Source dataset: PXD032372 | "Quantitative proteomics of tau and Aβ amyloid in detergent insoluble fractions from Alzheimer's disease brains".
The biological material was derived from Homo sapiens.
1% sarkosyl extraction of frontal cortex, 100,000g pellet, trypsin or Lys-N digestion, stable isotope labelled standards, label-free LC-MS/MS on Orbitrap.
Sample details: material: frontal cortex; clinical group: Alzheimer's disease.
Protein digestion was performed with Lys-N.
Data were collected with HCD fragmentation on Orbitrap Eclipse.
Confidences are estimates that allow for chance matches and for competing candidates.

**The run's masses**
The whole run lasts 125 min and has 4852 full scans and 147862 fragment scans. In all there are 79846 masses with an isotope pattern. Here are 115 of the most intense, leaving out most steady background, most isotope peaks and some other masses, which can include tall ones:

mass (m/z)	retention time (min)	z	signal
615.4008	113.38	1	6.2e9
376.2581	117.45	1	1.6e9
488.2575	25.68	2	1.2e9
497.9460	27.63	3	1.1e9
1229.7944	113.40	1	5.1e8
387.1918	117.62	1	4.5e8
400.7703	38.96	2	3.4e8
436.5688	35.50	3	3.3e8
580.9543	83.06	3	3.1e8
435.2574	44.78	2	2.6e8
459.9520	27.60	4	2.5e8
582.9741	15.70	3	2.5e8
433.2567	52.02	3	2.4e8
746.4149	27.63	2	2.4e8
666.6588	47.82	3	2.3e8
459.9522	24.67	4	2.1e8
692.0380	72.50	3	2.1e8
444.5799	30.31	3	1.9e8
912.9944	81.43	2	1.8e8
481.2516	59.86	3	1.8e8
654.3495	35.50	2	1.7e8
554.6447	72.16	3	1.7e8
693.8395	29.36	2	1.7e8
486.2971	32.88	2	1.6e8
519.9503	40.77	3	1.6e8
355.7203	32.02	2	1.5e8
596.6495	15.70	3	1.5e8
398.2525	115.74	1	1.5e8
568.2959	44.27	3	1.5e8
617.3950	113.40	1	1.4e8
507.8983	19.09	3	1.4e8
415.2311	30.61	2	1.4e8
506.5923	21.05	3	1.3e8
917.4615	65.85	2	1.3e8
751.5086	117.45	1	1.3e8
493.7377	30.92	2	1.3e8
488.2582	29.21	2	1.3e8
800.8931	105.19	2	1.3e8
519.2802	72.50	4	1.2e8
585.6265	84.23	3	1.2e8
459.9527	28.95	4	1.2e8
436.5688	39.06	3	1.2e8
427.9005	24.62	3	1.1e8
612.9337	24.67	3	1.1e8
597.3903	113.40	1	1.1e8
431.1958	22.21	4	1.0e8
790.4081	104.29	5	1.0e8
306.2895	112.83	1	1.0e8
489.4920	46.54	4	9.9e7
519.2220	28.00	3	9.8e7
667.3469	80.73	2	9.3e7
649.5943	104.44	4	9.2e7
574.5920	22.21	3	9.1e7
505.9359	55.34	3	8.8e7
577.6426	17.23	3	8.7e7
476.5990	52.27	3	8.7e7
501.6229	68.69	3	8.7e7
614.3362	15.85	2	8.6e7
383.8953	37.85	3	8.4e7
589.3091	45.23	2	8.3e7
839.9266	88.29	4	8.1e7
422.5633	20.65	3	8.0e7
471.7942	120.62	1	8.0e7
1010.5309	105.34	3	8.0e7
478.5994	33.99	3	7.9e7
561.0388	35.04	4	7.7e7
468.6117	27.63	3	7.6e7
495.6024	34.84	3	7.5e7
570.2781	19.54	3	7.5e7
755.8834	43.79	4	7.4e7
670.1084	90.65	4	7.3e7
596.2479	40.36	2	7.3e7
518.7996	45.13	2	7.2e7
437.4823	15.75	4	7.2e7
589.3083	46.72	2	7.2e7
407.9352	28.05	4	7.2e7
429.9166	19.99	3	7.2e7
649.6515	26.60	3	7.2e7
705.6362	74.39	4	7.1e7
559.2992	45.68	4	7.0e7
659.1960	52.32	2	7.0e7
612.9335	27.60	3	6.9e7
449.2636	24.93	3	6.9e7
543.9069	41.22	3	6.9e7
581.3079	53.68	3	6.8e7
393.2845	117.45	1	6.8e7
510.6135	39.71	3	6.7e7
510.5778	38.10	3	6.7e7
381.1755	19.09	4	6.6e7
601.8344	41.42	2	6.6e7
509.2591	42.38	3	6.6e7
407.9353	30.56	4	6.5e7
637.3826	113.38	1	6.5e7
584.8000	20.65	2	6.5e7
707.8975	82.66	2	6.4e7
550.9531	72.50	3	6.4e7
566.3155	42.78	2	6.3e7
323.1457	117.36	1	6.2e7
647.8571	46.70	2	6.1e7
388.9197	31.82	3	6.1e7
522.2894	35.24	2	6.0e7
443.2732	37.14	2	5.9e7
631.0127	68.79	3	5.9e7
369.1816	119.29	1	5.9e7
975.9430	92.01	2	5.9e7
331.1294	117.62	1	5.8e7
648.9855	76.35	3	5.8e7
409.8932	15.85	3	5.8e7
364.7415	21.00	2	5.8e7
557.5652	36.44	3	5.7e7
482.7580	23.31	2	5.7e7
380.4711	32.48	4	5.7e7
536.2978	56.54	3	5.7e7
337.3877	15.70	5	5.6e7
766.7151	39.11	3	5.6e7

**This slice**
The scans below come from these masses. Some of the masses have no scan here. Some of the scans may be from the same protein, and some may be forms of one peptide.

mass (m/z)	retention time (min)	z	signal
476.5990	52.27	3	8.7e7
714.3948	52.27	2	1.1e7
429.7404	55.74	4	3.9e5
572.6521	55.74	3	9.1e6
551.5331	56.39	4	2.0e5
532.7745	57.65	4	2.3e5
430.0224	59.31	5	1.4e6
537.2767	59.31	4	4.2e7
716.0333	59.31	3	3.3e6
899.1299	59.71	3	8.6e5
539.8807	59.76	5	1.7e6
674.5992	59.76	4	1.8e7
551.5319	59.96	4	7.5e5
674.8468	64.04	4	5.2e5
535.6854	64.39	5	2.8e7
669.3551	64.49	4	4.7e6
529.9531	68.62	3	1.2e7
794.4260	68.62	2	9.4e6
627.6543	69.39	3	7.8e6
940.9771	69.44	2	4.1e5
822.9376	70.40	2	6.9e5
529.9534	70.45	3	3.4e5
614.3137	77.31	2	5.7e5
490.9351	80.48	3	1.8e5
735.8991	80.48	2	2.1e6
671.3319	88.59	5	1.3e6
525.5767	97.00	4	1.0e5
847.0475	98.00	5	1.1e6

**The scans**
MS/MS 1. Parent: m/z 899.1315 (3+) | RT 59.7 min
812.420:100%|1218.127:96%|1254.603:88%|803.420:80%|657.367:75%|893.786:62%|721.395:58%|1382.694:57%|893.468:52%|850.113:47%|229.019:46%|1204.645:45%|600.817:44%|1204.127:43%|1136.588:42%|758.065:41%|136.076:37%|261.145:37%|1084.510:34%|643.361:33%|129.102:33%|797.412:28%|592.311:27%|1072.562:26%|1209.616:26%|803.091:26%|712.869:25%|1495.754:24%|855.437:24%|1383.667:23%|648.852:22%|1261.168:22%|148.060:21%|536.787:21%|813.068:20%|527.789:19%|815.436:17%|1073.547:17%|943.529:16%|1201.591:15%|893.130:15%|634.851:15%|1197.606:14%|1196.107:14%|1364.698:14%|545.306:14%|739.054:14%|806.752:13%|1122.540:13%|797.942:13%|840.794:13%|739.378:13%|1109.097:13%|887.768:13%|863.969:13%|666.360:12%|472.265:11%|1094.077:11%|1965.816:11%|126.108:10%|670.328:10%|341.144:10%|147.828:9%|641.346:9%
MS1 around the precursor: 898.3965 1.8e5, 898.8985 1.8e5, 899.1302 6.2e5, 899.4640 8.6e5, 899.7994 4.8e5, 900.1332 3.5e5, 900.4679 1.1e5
Hits: {"KLSRSNEKEQLQGLNDRFAGYIE": 0.99}
Source protein: Neurofilament medium polypeptide (NEFM, P07197)
Peaks accounted for: y14++ 812.420; b21++ 1218.127; y11 1254.603; y14-H2O++ 803.420; b11++ 657.367; b12++ 721.395; y12 1382.694; parent-NH3+++ 893.468; b10++ 600.817; b20++ 1136.588; imm Y 136.076; y2 261.145; y9 1084.510; b7-H2O 797.412; b10-NH3++ 592.311; b9 1072.562; b21-NH3++ 1209.616; b12-NH3++ 712.869; y13 1495.754; y7 855.437; b11-NH3++ 648.852; y1 148.060; b9++ 536.787; b9-H2O++ 527.789; b7 815.436; b8 943.529; parent-H2O+++ 893.130; y10 1197.606; b14-NH3++ 797.942; y13-H2O++ 739.378; b8++ 472.265

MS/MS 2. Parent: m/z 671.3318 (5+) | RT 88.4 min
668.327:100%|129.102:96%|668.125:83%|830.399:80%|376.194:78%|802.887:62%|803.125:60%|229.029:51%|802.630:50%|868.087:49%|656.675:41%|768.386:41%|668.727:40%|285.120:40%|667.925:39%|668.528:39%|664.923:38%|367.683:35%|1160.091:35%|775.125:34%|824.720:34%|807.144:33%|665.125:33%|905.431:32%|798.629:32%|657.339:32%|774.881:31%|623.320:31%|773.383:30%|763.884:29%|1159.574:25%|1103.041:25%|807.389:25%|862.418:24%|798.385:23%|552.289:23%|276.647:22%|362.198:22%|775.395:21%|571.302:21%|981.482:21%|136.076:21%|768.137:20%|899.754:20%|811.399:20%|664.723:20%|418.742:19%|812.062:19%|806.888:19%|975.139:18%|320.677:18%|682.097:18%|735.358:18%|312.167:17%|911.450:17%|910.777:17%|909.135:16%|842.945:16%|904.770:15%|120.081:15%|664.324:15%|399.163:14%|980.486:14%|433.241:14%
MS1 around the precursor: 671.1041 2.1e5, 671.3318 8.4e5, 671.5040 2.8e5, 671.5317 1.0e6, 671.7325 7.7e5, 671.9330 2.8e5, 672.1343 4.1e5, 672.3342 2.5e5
Hits: {"KQASHAQLGDAYDQEIRELRATLEMVNHE": 0.90}
Source protein: Neurofilament medium polypeptide (NEFM, P07197)
Peaks accounted for: parent-NH3^5 iso2 668.327; parent-NH3^5 iso1 668.125; y21+++ 830.399; b7++ 376.194; y22+++ 868.087; y16+++ 656.675; y2 285.120; parent-NH3^5 667.925; parent-NH3^5 iso3 668.528; b7-NH3++ 367.683; b6 623.320; b5 552.289; b5++ 276.647; imm Y 136.076; y20+++ 811.399; b6++ 312.167; y15-H2O++ 911.450; y23+++ 910.777; b2-H2O++ 120.081; y3 399.163

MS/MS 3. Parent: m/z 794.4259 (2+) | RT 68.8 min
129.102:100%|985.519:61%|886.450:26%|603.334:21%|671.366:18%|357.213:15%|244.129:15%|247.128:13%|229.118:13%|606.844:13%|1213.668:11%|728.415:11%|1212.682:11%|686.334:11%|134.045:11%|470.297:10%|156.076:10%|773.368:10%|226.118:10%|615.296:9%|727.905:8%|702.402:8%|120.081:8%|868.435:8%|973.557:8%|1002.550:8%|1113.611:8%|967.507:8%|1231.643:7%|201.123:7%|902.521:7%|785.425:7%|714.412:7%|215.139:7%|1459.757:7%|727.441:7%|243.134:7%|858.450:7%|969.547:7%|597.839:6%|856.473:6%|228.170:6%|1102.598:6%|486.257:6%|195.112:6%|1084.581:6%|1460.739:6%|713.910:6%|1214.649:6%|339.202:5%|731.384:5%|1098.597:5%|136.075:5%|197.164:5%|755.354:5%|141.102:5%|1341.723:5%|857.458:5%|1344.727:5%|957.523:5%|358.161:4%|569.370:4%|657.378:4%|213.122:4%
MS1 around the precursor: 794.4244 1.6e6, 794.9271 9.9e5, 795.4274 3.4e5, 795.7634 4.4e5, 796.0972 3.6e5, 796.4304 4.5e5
Hits: {"KDIEEASLVKVELD": 0.99}
Source protein: Neurofilament medium polypeptide (NEFM, P07197)
Peaks accounted for: b9 985.519; b8 886.450; y5 603.334; b12++ 671.366; b3 357.213; b2 244.129; y2 247.128; y2-H2O 229.118; b11++ 606.844; b11 1212.682; b6 686.334; y1 134.045; int(KVEL) 470.297; b7 773.368; b2-H2O 226.118; b5 615.296; b13++ 727.905; y6 702.402; b8-H2O 868.435; y9 973.557; b10 1113.611; b9-H2O 967.507; y11 1231.643; int(SL) 201.123; y8 902.521; parent-H2O++ 785.425; int(IE-CO) 215.139; y13 1459.757; int(IE) 243.134; a8 858.450; b11-H2O++ 597.839; int(VK) 228.170; y10 1102.598; b4 486.257; y10-H2O 1084.581; b3-H2O 339.202; b7-H2O 755.354; b12 1341.723; y12 1344.727; a9 957.523; y3-H2O 358.161

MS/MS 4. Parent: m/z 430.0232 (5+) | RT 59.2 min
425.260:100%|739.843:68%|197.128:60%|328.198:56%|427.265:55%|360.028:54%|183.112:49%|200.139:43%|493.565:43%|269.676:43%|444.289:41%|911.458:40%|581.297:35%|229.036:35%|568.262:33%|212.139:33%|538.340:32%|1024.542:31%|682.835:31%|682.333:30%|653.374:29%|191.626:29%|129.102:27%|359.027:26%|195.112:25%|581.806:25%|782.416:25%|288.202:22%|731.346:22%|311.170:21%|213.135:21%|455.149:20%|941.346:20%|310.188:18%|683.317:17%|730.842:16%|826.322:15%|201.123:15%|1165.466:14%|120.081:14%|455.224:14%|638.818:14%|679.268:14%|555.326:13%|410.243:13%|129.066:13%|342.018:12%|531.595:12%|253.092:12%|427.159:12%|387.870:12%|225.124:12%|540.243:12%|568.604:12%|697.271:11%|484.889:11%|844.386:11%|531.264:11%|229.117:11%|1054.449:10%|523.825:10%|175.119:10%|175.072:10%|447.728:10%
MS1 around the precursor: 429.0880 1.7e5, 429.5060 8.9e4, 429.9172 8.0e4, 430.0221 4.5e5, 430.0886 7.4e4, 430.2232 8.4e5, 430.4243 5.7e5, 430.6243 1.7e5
Hits: {"KAQVQLDSDHLEEDIHRL": 0.99}
Source protein: Neurofilament medium polypeptide (NEFM, P07197)
Peaks accounted for: y3 425.260; y12++ 739.843; b3 328.198; b4 427.265; b2-NH3 183.112; b2 200.139; y12+++ 493.565; y4++ 269.676; y7 911.458; y9++ 581.297; y4 538.340; y8 1024.542; b12++ 682.835; y11++ 682.333; y5 653.374; y6 782.416; y2 288.202; y12-NH3++ 731.346; b3-NH3 311.170; y3++ 213.135; int(DSDH) 455.149; b3-H2O 310.188; y12-H2O++ 730.842; int(LD-CO) 201.123; y11+++ 455.224; y10++ 638.818; b5 555.326; b4-NH3 410.243; y13+++ iso1 531.595; int(DH) 253.092; y9+++ 387.870; y13+++ 531.264; int(LD) 229.117

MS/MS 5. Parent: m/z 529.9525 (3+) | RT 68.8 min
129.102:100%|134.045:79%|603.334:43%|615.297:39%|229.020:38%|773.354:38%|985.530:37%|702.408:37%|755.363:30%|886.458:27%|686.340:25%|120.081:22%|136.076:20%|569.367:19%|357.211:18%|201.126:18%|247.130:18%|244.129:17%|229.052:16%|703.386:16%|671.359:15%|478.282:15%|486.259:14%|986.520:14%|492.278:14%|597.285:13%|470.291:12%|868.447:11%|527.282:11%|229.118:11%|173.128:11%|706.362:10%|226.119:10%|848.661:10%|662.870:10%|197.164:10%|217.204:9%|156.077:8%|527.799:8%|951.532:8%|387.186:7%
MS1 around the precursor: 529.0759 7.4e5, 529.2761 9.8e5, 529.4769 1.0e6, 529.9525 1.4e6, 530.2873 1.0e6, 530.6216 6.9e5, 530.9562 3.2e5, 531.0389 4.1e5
Same neutral mass as scan 3, in a different charge state and at about the same time. The peaks in common include scan 3's b7, b8, b9, b12++, y1, y2, y5 and y6.
Hits: {"KDIEEASLVKVELD": 0.99}
Source protein: Neurofilament medium polypeptide (NEFM, P07197)
Peaks accounted for: y1 134.045; y5 603.334; b5 615.297; b7 773.354; b9 985.530; y6 702.408; b7-H2O 755.363; b8 886.458; b6 686.340; b3 357.211; int(SL) 201.126; y2 247.130; b2 244.129; b12++ 671.359; y9-H2O++ 478.282; b4 486.259; b5-H2O 597.285; b8-H2O 868.447; y2-H2O 229.118; int(SL-CO) 173.128; b2-H2O 226.119; b7++ 387.186

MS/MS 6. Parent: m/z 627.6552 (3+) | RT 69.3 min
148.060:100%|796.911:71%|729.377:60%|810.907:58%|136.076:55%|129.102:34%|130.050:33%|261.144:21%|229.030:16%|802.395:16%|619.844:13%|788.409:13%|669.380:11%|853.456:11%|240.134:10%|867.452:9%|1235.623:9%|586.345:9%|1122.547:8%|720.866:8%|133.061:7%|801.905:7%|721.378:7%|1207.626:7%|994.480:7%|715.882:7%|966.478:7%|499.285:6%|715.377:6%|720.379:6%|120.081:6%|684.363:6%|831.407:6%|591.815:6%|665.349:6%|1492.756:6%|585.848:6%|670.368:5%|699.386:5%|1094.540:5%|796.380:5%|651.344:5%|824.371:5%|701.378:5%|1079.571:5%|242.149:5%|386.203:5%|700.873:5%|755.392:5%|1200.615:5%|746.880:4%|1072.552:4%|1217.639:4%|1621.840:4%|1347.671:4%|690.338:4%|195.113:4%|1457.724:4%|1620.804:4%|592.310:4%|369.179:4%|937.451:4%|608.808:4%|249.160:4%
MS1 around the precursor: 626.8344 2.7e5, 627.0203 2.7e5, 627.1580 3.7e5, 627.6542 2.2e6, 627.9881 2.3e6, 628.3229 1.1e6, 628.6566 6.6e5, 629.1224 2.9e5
Against scan 1, this peptide measures about 814.43 Da lighter. Shared peaks include that scan's y1 and y2. Shifted by that mass, divided by the ion's charge: scan 1's b20++ to 729.377 (b13++ here), b21++ to 810.907 (b14++ here).
Hits: {"KEQLQGLNDRFAGYIE": 0.99}
Source protein: Neurofilament medium polypeptide (NEFM, P07197)
Peaks accounted for: y1 148.060; b13++ 729.377; b14++ 810.907; imm Y 136.076; y1-H2O 130.050; y2 261.144; b14-NH3++ 802.395; b2-H2O 240.134; b15++ 867.452; b13-NH3++ 720.866; b14-H2O++ 801.905; b4 499.285; b13-H2O++ 720.379; imm F 120.081; b6 684.363; b10++ 591.815; b11++ 665.349; b12++ iso1 701.378; int(QL) 242.149; b3 386.203; b12++ 700.873; b14 1620.804; b3-NH3 369.179

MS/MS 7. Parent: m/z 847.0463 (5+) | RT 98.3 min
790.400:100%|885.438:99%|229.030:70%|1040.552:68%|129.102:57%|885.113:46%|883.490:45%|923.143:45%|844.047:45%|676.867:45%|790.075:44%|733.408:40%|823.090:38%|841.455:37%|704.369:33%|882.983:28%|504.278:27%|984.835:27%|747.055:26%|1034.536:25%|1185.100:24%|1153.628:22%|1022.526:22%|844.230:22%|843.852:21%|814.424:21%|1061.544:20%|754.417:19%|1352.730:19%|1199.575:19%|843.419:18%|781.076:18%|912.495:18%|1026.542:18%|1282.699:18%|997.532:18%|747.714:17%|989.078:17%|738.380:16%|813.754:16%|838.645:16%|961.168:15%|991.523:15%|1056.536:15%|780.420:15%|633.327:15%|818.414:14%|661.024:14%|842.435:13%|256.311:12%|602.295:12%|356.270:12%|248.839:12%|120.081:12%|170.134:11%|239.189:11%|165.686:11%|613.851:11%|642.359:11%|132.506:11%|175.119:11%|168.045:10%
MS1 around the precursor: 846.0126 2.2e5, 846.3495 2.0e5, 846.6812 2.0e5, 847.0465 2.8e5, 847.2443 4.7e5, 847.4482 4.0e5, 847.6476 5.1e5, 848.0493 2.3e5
Hits: {"KKVQSLQDEVAFLRSNHEEEVADLLAQIQASHITVER": 0.99}
Source protein: Neurofilament medium polypeptide (NEFM, P07197)
Peaks accounted for: y9 1040.552; b2++ 129.102; b23+++ 885.113; y16++ iso1 883.490; y12++ 676.867; b20+++ 790.075; y13++ 733.408; b21+++ 823.090; y7 841.455; y16++ 882.983; y4 504.278; b19+++ 747.055; y10 1153.628; y9-H2O 1022.526; y6 754.417; y12 1352.730; y8 912.495; b17+++ 661.024; b3 356.270; imm F 120.081; b2-H2O 239.189; b11++ 613.851; y1 175.119

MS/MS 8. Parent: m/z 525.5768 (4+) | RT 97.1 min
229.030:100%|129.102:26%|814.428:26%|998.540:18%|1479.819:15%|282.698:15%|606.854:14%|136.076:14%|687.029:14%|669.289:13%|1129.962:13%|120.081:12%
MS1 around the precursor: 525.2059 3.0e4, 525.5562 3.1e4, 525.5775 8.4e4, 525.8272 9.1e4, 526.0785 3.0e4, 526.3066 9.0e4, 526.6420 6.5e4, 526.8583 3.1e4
Hits: {"KKLPPLPLTLALGAFLNHR": 0.90}
Source protein: Mitochondrial import receptor subunit TOM40 homolog (TOMM40, O96008)
Peaks accounted for: b2++ 129.102; y7 814.428; y9 998.540; b5++ 282.698; y11++ 606.854; imm F 120.081

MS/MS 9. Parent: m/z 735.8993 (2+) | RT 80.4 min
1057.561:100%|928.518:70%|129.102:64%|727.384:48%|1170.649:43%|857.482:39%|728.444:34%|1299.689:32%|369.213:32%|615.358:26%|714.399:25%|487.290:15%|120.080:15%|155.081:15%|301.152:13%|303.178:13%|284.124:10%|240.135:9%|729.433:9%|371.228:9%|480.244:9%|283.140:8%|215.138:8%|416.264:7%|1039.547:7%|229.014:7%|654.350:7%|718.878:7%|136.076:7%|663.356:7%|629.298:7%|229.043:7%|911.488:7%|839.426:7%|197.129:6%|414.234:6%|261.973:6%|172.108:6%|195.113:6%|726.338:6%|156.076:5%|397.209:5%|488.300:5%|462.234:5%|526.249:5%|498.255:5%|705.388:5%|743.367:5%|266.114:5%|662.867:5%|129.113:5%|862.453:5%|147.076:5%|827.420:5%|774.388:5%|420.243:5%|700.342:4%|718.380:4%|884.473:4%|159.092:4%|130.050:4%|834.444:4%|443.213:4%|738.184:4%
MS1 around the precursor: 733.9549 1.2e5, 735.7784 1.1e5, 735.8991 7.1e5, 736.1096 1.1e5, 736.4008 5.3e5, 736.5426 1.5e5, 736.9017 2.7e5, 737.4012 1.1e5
Hits: {"[+43.0058]-KEIEAEIQALRQ": 0.90}
Source protein: Neurofilament medium polypeptide (NEFM, P07197)
Peaks accounted for: y9 1057.561; y8 928.518; parent-NH3++ 727.384; y10 1170.649; y7 857.482; y6 728.444; y11 1299.689; y5 615.358; y4 487.290; b2 301.152; y2 303.178; b2-NH3 284.124; b2-H2O 283.140; y3 416.264; y9-H2O 1039.547; b11-NH3++ 654.350; y8-NH3 911.488; b7-NH3 839.426; b3 414.234; b1 172.108; b6-NH3 726.338; b3-NH3 397.209; b4-NH3 526.249; b6 743.367; b11++ 662.867; imm R 129.113; y1 147.076; y7-H2O++ 420.243; y1-NH3 130.050; int(EIEA) 443.213

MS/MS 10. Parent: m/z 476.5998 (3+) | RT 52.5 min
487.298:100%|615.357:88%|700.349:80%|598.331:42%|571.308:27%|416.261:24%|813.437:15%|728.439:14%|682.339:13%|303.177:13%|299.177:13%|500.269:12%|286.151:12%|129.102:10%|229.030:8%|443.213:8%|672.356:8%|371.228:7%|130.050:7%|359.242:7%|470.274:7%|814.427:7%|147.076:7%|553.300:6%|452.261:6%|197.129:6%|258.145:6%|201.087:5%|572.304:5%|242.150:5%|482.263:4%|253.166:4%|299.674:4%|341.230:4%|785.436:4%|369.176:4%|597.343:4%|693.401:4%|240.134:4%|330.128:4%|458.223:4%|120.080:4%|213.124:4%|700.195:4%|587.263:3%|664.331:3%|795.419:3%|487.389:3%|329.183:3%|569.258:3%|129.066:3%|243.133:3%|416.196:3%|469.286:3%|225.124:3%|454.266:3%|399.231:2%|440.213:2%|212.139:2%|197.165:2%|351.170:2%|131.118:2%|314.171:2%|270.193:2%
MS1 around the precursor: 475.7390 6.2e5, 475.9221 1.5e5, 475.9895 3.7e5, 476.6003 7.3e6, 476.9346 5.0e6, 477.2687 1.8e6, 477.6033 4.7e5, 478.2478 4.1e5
Relative to scan 9, this peptide measures about 43.01 Da lighter. Recurring here: that scan's y1, y2, y3, y4, y5 and y6. Shifted by that mass: scan 9's b2 to 258.145, b3 to 371.228, b6 to 700.349.
Hits: {"KEIEAEIQALRQ": 0.99}
Source protein: Neurofilament medium polypeptide (NEFM, P07197)
Peaks accounted for: y4 487.298; y5 615.357; b6 700.349; y5-NH3 598.331; b5 571.308; y3 416.261; b7 813.437; y6 728.439; b6-H2O 682.339; y2 303.177; b4 500.269; y2-NH3 286.151; int(EIEA) 443.213; a6 672.356; b3 371.228; y1-NH3 130.050; y4-NH3 470.274; y1 147.076; b5-H2O 553.300; b2 258.145; int(EA) 201.087; int(IQ) 242.150; b4-H2O 482.263; int(ALR) 341.230; a7 785.436; b2-H2O 240.134; int(EAE) 330.128; b7-H2O 795.419; y1-H2O 129.066; int(EI) 243.133; y4-H2O 469.286; int(EI-H2O) 225.124; y3-NH3 399.231; int(IEA) 314.171; int(LR) 270.193

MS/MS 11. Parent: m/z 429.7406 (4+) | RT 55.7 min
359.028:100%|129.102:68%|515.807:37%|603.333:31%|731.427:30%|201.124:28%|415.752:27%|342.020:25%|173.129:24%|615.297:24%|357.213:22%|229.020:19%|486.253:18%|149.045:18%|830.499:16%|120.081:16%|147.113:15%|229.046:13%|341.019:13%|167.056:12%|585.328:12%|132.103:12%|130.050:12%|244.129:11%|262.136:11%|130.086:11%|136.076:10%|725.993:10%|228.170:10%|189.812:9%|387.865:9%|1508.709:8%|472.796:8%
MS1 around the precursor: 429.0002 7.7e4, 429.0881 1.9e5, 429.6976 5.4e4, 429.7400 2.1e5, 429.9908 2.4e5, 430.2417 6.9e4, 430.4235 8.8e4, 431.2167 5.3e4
Against scan 3, the neutral mass is about 128.10 Da heavier. The peaks in common include scan 3's b2, b3, b4 and b5. Moved by the same mass: that scan's y1 to 262.136 (y2 here), y5 to 731.427 (y6 here), y6 to 830.499 (y7 here).
Hits: {"KDIEEASLVKVELDK": 0.99}
Source protein: Neurofilament medium polypeptide (NEFM, P07197)
Peaks accounted for: y1-H2O 129.102; y9++ 515.807; y5 603.333; y6 731.427; y7++ 415.752; b5 615.297; b3 357.213; b4 486.253; y7 830.499; y1 147.113; y5-H2O 585.328; b2 244.129; y2 262.136; y1-NH3 130.086

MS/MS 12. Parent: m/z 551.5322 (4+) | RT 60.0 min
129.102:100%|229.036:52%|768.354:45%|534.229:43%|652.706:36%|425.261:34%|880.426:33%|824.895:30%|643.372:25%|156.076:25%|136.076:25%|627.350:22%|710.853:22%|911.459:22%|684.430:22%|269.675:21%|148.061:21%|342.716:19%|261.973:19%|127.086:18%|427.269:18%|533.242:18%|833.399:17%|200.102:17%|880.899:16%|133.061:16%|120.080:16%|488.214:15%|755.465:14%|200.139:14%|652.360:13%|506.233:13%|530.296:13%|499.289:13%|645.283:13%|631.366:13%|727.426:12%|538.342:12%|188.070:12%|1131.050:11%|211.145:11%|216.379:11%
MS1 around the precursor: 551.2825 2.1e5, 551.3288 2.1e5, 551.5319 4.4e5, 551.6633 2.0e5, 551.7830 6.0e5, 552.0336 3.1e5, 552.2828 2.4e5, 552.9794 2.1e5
Hits: {"KAQVQLDSDH[+57.0215]LEEDIHRL": 0.25, "KAQVQLDSD[+57.0215]HLEEDIHRL": 0.10, "something else": 0.65}
These differ only in where the modification sits.
Source protein: Neurofilament medium polypeptide (NEFM, P07197), if the peptide is right
Peaks accounted for (best match): y12++ 768.354; y3 425.261; y14-NH3++ 880.426; y13++ 824.895; y11++ 710.853; y7 911.459; y4++ 269.675; b4 427.269; b14++ 833.399; b2 200.139; y4 538.342

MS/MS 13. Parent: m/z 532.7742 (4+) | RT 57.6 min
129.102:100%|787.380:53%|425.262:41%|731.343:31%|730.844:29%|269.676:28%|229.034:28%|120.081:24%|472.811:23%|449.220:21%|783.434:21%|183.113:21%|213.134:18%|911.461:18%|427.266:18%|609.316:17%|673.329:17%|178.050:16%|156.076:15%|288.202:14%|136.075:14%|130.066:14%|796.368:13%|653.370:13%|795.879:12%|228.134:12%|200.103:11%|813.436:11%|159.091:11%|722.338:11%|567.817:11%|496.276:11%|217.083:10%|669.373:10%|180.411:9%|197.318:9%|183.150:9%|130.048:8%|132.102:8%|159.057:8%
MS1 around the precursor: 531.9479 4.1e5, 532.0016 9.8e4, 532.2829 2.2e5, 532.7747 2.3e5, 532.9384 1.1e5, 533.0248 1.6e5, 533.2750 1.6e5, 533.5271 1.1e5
Relative to scan 4, this peptide measures about 18.01 Da lighter. The peaks in common include scan 4's b4, y2, y3, y3++, y4++, y5 and y7. Shifted by that mass, divided by the ion's charge: scan 4's y11++ to 673.329, y11+++ to 449.220, y12++ to 730.844.
Hits: {"KAQVQLDS[-18.0106]DHLEEDIHRL": 0.65, "KAQVQLDSD[-18.0106]HLEEDIHRL": 0.20, "something else": 0.15}
These differ only in where the modification sits.
Source protein: Neurofilament medium polypeptide (NEFM, P07197)
Peaks accounted for (best match): y13++ 787.380; y3 425.262; y12++ iso1 731.343; y12++ 730.844; y4++ 269.676; y11+++ 449.220; b7 783.434; b2-NH3 183.113; y3++ 213.134; y7 911.461; b4 427.266; b11++ 609.316; y11++ 673.329; y2 288.202; y5 653.370; b14++ 795.879; int(QV) 228.134; int(AQ) 200.103; y12-NH3++ 722.338; y1 132.102

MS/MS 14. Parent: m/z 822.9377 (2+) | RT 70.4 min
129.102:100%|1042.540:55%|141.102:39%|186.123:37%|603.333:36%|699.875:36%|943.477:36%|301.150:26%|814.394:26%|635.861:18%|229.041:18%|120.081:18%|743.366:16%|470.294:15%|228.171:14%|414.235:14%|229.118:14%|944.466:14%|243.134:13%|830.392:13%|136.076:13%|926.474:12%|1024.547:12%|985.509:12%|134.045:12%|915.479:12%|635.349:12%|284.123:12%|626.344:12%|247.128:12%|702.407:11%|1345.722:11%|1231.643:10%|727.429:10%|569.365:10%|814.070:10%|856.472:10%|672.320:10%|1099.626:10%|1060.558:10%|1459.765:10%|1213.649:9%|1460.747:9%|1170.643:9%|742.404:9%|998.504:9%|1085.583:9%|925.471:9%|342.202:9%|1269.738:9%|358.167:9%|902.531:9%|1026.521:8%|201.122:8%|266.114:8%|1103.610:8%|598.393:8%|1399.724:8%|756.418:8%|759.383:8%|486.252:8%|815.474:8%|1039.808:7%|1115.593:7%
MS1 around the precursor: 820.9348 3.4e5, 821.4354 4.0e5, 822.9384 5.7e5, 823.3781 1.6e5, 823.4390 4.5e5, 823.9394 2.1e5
Against scan 3, this peptide measures about 57.02 Da heavier. Shared peaks include that scan's y1, y2, y5, y6, y8, y11 and y13. Moved by the same mass: scan 3's b2 to 301.150, b3 to 414.235, b5 to 672.320, b6 to 743.366, b7 to 830.392.
Hits: {"[+57.0215]-KDIEEASLVKVELD": 0.60, "K[+57.0215]DIEEASLVKVELD": 0.20, "KD[+57.0215]IEEASLVKVELD": 0.10}
These differ only in where the modification sits.
Source protein: Neurofilament medium polypeptide (NEFM, P07197)
Peaks accounted for (best match): b9 1042.540; b1 186.123; y5 603.333; b12++ 699.875; b8 943.477; b2 301.150; b6 743.366; int(KVEL) 470.294; int(VK) 228.171; b3 414.235; y2-H2O 229.118; int(IE) 243.134; b7 830.392; b9-H2O 1024.547; y1 134.045; a8 915.479; b11++ 635.349; b2-NH3 284.123; b11-H2O++ 626.344; y2 247.128; y6 702.407; y11 1231.643; b5 672.320; y13 1459.765; y11-H2O 1213.649; b10 1170.643; y10-NH3 1085.583; b8-H2O 925.471; int(VEL) 342.202; y3-H2O 358.167; y8 902.531; int(SL) 201.122; b13++ 756.418; y7 815.474

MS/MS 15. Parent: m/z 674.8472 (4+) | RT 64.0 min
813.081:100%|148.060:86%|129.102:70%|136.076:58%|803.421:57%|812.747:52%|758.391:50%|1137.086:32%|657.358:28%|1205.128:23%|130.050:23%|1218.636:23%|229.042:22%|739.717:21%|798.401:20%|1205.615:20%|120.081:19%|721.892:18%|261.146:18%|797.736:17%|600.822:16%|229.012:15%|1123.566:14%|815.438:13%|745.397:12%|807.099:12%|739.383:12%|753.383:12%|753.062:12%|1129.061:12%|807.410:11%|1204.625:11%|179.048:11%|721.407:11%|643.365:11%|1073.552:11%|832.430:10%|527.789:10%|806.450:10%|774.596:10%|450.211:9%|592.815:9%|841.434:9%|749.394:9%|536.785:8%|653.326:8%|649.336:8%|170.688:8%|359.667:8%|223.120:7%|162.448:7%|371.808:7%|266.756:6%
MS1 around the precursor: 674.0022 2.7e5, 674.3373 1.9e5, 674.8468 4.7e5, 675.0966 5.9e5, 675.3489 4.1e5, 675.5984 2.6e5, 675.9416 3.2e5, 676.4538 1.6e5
Compared with scan 1, the neutral mass is about 0.99 Da heavier. The peaks in common include that scan's b7, b9++, b10++, b11++, y1 and y2. Shifted by that mass, divided by the ion's charge: scan 1's b20++ to 1137.086, b21++ to 1218.636.
Hits: {"KLSRSNEKEQLQGLN[+0.9840]DRFAGYIE": 0.50, "KLSRSNEKEQLQ[+0.9840]GLNDRFAGYIE": 0.30, "KLSRSNEKEQLQGLNDRFAGYIE at M+1": 0.05, "something else": 0.15}
Source protein: Neurofilament medium polypeptide (NEFM, P07197)
Peaks accounted for (best match): b21+++ iso1 813.081; y1 148.060; imm Y 136.076; b21+++ 812.747; b20+++ 758.391; b20++ 1137.086; b11++ 657.358; y1-H2O 130.050; b21++ 1218.636; b19+++ iso1 739.717; b7-NH3 798.401; imm F 120.081; y2 261.146; b10++ 600.822; b7 815.438; b19+++ 739.383; b9-H2O++ 527.789; b14++ 806.450; b9++ 536.785; b4+++ 162.448

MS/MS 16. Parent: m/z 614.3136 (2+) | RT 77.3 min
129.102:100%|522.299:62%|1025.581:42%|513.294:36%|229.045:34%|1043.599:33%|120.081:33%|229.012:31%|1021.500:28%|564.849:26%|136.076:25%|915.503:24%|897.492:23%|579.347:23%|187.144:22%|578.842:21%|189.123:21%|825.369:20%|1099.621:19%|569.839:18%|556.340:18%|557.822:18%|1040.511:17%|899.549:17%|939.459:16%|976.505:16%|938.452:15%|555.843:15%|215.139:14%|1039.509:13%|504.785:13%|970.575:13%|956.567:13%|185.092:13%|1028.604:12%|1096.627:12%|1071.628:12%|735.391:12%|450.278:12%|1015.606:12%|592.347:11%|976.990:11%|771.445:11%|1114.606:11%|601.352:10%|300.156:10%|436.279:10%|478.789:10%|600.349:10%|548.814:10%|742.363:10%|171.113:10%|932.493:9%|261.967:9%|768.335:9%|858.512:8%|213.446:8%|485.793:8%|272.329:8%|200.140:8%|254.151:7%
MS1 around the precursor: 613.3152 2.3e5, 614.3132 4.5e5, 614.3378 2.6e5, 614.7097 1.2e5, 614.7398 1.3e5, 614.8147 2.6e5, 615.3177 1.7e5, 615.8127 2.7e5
Hits: {"KFQC[+57.0215]GFGLTIG": 0.90}
Source protein: Mitochondrial import receptor subunit TOM40 homolog (TOMM40, O96008)
Peaks accounted for: imm F 120.081; y2 189.123; b7 825.369; b9 iso1 1040.511; b8 iso1 939.459; b8 938.452; b9 1039.509; y2-H2O 171.113

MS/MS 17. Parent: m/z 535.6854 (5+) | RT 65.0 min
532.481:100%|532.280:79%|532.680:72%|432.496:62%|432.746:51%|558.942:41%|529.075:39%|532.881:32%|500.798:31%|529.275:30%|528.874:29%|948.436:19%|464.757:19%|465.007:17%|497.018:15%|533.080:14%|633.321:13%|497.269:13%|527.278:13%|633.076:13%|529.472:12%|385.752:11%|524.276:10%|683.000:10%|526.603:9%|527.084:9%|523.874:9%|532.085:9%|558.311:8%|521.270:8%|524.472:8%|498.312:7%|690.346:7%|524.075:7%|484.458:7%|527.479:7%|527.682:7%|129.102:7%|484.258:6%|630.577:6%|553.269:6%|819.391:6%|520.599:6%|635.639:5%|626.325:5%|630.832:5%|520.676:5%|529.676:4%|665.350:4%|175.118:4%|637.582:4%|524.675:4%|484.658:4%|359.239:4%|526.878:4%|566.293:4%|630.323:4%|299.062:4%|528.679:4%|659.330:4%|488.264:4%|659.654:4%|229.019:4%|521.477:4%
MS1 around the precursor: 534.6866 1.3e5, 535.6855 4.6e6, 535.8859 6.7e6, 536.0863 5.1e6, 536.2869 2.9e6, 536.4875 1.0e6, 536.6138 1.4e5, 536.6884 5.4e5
Hits: {"KERFEEEARLRDDTEAAIRALR": 0.90}
Source protein: Neurofilament medium polypeptide (NEFM, P07197)
Peaks accounted for: parent-NH3^5 iso1 532.481; parent-NH3^5 532.280; parent-NH3^5 iso2 532.680; b13+++ 558.942; parent-NH3^5 iso3 532.881; y9++ 500.798; b7 948.436; y7++ 385.752; b17+++ 683.000; parent-H2O^5 532.085; y10++ 558.311; y4-NH3 498.312; b5 690.346; y20^5 iso1 484.458; y20^5 484.258; b6 819.391; b12+++ 520.599; b15+++ 635.639; y1 175.118; y20^5 iso2 484.658; y3 359.239

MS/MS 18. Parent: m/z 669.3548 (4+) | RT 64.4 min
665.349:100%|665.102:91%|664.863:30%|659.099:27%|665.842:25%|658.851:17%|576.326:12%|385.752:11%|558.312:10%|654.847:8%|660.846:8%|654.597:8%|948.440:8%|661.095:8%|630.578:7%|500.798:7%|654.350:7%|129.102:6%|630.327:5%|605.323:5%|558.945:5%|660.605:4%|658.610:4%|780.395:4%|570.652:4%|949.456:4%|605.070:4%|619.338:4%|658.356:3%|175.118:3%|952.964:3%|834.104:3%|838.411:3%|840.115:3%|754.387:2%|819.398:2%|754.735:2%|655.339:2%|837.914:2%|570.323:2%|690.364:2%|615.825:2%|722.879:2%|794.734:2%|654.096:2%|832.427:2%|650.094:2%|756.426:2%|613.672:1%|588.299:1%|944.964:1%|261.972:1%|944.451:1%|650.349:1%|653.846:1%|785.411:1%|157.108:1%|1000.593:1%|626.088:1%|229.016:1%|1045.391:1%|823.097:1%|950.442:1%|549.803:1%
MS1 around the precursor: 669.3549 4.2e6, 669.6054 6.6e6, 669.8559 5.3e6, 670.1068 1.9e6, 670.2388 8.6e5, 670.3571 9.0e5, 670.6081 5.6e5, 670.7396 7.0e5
The same neutral mass as scan 17, in a different charge state. Shared peaks include scan 17's b6, b7, b13+++, y1, y7++, y9++ and y10++.
Hits: {"KERFEEEARLRDDTEAAIRALR": 0.90}
Source protein: Neurofilament medium polypeptide (NEFM, P07197)
Peaks accounted for: parent-NH3++++ iso1 665.349; parent-NH3++++ 665.102; parent-H2O++++ 664.863; y15+++ 576.326; y7++ 385.752; y10++ 558.312; b7 948.440; y9++ 500.798; y20++++ iso1 605.323; b13+++ 558.945; b12++ 780.395; y20++++ 605.070; y16+++ 619.338; y1 175.118; b15++ 952.964; b21+++ 834.104; b13++ iso1 838.411; y19+++ 754.387; b6 819.398; b13++ 837.914; b5 690.364; y11++ 615.825; b11++ 722.879; b9++ 588.299; b15-NH3++ 944.451; y1-H2O 157.108; y9 1000.593; y10-NH3++ 549.803

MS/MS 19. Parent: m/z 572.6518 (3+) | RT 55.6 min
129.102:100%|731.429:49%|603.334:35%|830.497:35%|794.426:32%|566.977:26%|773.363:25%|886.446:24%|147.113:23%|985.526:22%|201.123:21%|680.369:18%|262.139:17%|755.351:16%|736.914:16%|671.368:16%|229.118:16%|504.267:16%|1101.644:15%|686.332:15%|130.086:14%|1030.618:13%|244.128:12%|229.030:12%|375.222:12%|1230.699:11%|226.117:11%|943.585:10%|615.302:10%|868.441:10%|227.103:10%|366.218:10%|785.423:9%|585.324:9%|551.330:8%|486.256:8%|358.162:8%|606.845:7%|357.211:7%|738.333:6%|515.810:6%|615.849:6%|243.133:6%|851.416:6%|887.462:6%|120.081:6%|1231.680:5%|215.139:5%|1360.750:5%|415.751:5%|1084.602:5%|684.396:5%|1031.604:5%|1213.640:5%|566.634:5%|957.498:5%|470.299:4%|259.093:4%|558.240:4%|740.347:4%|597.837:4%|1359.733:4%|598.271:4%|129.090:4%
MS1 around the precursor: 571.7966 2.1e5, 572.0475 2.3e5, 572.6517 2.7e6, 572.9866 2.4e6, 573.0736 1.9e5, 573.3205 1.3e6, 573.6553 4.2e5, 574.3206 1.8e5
The same neutral mass as scan 11, at another charge and at about the same time. Recurring here: that scan's b5, y1, y2, y5, y6, y7, y7++ and y9++.
Hits: {"KDIEEASLVKVELDK": 0.99}
Source protein: Neurofilament medium polypeptide (NEFM, P07197)
Peaks accounted for: y1-H2O 129.102; y6 731.429; y5 603.334; y7 830.497; y14++ 794.426; parent-NH3+++ 566.977; b7 773.363; b8 886.446; y1 147.113; b9 985.526; int(SL) 201.123; y12++ 680.369; y2 262.139; b7-H2O 755.351; y13++ 736.914; b12++ 671.368; int(DI) 229.118; y4 504.267; y10 1101.644; b6 686.332; y1-NH3 130.086; y9 1030.618; b2 244.128; y3 375.222; y11 1230.699; b2-H2O 226.117; y8 943.585; b5 615.302; b8-H2O 868.441; b2-NH3 227.103; y6++ 366.218; b14++ 785.423; y5-H2O 585.324; y10++ 551.330; b4 486.256; int(DIE) 358.162; b11++ 606.845; b3 357.211; y9++ 515.810; y11++ 615.849; int(IE) 243.133; int(IE-CO) 215.139; y7++ 415.751; int(KVEL) 470.299; int(EE) 259.093; b11-H2O++ 597.837; y12 1359.733; b5-NH3 598.271

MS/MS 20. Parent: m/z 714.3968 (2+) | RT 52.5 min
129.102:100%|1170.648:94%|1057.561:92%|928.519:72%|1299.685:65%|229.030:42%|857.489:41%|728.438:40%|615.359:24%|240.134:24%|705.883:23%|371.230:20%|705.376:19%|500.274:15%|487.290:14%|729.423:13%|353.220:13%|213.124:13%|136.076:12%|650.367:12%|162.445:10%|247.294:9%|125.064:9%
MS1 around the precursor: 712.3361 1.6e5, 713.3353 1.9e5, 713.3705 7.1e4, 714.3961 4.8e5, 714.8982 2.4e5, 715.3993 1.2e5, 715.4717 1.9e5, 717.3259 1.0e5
The same neutral mass as scan 10, in a different charge state and at about the same time. Shared peaks include scan 10's b3, b4, y4, y5 and y6.
Hits: {"KEIEAEIQALRQ": 0.99}
Source protein: Neurofilament medium polypeptide (NEFM, P07197)
Peaks accounted for: y10 1170.648; y9 1057.561; y8 928.519; y11 1299.685; y7 857.489; y6 728.438; y5 615.359; b2-H2O 240.134; parent-NH3++ 705.883; b3 371.230; b4 500.274; y4 487.290; b3-H2O 353.220

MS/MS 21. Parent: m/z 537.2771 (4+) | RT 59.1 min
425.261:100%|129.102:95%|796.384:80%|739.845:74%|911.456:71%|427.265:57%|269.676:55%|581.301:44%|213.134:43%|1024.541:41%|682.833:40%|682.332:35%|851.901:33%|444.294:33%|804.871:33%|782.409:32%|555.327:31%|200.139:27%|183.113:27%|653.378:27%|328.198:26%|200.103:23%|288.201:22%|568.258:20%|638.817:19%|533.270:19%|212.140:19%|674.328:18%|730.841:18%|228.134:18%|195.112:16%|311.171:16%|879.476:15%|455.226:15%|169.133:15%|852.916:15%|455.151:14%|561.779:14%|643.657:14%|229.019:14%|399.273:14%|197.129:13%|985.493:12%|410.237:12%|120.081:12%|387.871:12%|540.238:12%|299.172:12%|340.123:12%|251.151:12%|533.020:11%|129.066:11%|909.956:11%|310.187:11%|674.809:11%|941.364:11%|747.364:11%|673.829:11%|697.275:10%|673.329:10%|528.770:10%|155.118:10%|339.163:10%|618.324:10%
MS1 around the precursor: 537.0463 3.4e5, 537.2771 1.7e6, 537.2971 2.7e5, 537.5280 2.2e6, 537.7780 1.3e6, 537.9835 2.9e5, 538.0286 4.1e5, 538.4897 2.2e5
The same neutral mass as scan 4, at another charge and at about the same time. Shared peaks include scan 4's y7, y8, y9++, y9+++, y10++, y11++, y11+++ and y12++.
Hits: {"KAQVQLDSDHLEEDIHRL": 0.99}
Source protein: Neurofilament medium polypeptide (NEFM, P07197)
Peaks accounted for: y3 425.261; y13++ 796.384; y12++ 739.845; y7 911.456; b4 427.265; y4++ 269.676; y9++ 581.301; y3++ 213.134; y8 1024.541; y11++ iso1 682.833; y11++ 682.332; y14-NH3++ 851.901; b14++ 804.871; y6 782.409; b5 555.327; b2 200.139; b2-NH3 183.113; y5 653.378; b3 328.198; int(AQ) 200.103; y2 288.201; y10++ 638.817; parent-NH3++++ iso1 533.270; b12-NH3++ 674.328; y12-H2O++ 730.841; int(QV) 228.134; b3-NH3 311.171; y11+++ 455.226; int(DSDH) 455.151; b10++ 561.779; a4 399.273; b9 985.493; b4-NH3 410.237; y9+++ 387.871; int(AQV) 299.172; int(SDH) 340.123; int(HL) 251.151; parent-NH3++++ 533.020; y15++ 909.956; b3-H2O 310.187; b13++ 747.364; y17+++ 673.329; b11++ 618.324

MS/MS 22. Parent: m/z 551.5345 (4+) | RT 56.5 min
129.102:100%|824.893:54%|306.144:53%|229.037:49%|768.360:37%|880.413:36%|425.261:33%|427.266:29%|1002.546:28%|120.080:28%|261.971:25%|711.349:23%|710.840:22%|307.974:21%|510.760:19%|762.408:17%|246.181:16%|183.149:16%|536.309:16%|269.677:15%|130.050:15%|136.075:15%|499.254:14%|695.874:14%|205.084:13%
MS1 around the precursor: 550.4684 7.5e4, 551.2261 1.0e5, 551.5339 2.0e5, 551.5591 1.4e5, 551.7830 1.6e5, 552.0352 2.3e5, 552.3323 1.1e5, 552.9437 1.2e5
Hits: {"KAQVQLDSDH[+57.0215]LEEDIHRL": 0.15, "KAQVQLDSD[+57.0215]HLEEDIHRL": 0.05, "KAQVQLDSDHLE[+57.0215]EDIHRL": 0.05, "something else": 0.75}
These differ only in where the modification sits.
Source protein: Neurofilament medium polypeptide (NEFM, P07197), if the peptide is right
Peaks accounted for (best match): y13++ 824.893; y12++ 768.360; y14-NH3++ 880.413; y3 425.261; b4 427.266; b12++ 711.349; y11++ 710.840; y4++ 269.677

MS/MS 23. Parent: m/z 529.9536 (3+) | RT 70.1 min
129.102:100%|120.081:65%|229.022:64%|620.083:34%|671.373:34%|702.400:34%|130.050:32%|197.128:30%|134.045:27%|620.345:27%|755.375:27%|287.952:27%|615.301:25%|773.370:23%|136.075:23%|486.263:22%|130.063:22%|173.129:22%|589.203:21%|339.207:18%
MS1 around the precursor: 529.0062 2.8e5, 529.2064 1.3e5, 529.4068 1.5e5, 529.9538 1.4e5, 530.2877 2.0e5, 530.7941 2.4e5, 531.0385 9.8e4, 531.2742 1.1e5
The same neutral mass as scan 3, at another charge. Recurring here: that scan's b4, b5, b7, b12++, y1 and y6.
Hits: {"KDIEEASLVKVELD": 0.90}
Source protein: Neurofilament medium polypeptide (NEFM, P07197)
Peaks accounted for: b12++ 671.373; y6 702.400; y1 134.045; b5 615.301; b7 773.370; b4 486.263; b3-H2O 339.207

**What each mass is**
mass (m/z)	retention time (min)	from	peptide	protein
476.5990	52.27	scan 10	KEIEAEIQALRQ	NEFM
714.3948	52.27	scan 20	KEIEAEIQALRQ	NEFM
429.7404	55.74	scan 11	KDIEEASLVKVELDK	NEFM
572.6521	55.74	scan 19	KDIEEASLVKVELDK	NEFM
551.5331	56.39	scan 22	KAQVQLDSDH[+57.0215]LEEDIHRL (only a guess)	NEFM, if the peptide is right
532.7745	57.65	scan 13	KAQVQLDS[-18.0106]DHLEEDIHRL (site uncertain)	NEFM
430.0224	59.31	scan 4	KAQVQLDSDHLEEDIHRL	NEFM
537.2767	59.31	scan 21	KAQVQLDSDHLEEDIHRL	NEFM
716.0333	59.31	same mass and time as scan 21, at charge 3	KAQVQLDSDHLEEDIHRL	NEFM
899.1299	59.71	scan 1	KLSRSNEKEQLQGLNDRFAGYIE	NEFM
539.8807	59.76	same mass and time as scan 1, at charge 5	KLSRSNEKEQLQGLNDRFAGYIE	NEFM
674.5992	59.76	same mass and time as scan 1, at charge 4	KLSRSNEKEQLQGLNDRFAGYIE	NEFM
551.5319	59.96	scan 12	KAQVQLDSDH[+57.0215]LEEDIHRL (only a guess)	NEFM, if the peptide is right
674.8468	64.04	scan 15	KLSRSNEKEQLQGLN[+0.9840]DRFAGYIE (modification uncertain)	NEFM
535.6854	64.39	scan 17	KERFEEEARLRDDTEAAIRALR	NEFM
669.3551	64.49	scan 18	KERFEEEARLRDDTEAAIRALR	NEFM
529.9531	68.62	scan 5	KDIEEASLVKVELD	NEFM
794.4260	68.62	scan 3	KDIEEASLVKVELD	NEFM
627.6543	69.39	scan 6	KEQLQGLNDRFAGYIE	NEFM
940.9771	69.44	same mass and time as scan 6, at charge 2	KEQLQGLNDRFAGYIE	NEFM
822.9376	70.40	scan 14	[+57.0215]-KDIEEASLVKVELD (site uncertain)	NEFM
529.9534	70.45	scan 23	KDIEEASLVKVELD	NEFM
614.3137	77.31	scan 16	KFQC[+57.0215]GFGLTIG	TOMM40
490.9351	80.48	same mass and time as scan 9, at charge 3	[+43.0058]-KEIEAEIQALRQ	NEFM
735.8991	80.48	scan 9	[+43.0058]-KEIEAEIQALRQ	NEFM
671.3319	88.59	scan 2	KQASHAQLGDAYDQEIRELRATLEMVNHE	NEFM
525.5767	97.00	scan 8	KKLPPLPLTLALGAFLNHR	TOMM40
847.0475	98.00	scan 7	KKVQSLQDEVAFLRSNHEEEVADLLAQIQASHITVER	NEFM

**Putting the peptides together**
- Scans 1, 2, 3, 4, 5, 6, 7, 9, 10, 11, 13, 14, 15, 17, 18, 19, 20, 21 and 23: 9 peptides of Neurofilament medium polypeptide (NEFM, P07197). These scans cover residues 95-117 and 127-258 of its 916 residues. Scans 12 and 22 may belong here too.
- Scans 8 and 16: 2 peptides of Mitochondrial import receptor subunit TOM40 homolog (TOMM40, O96008). These scans cover residues 330-348 and 351-361 of its 361 residues.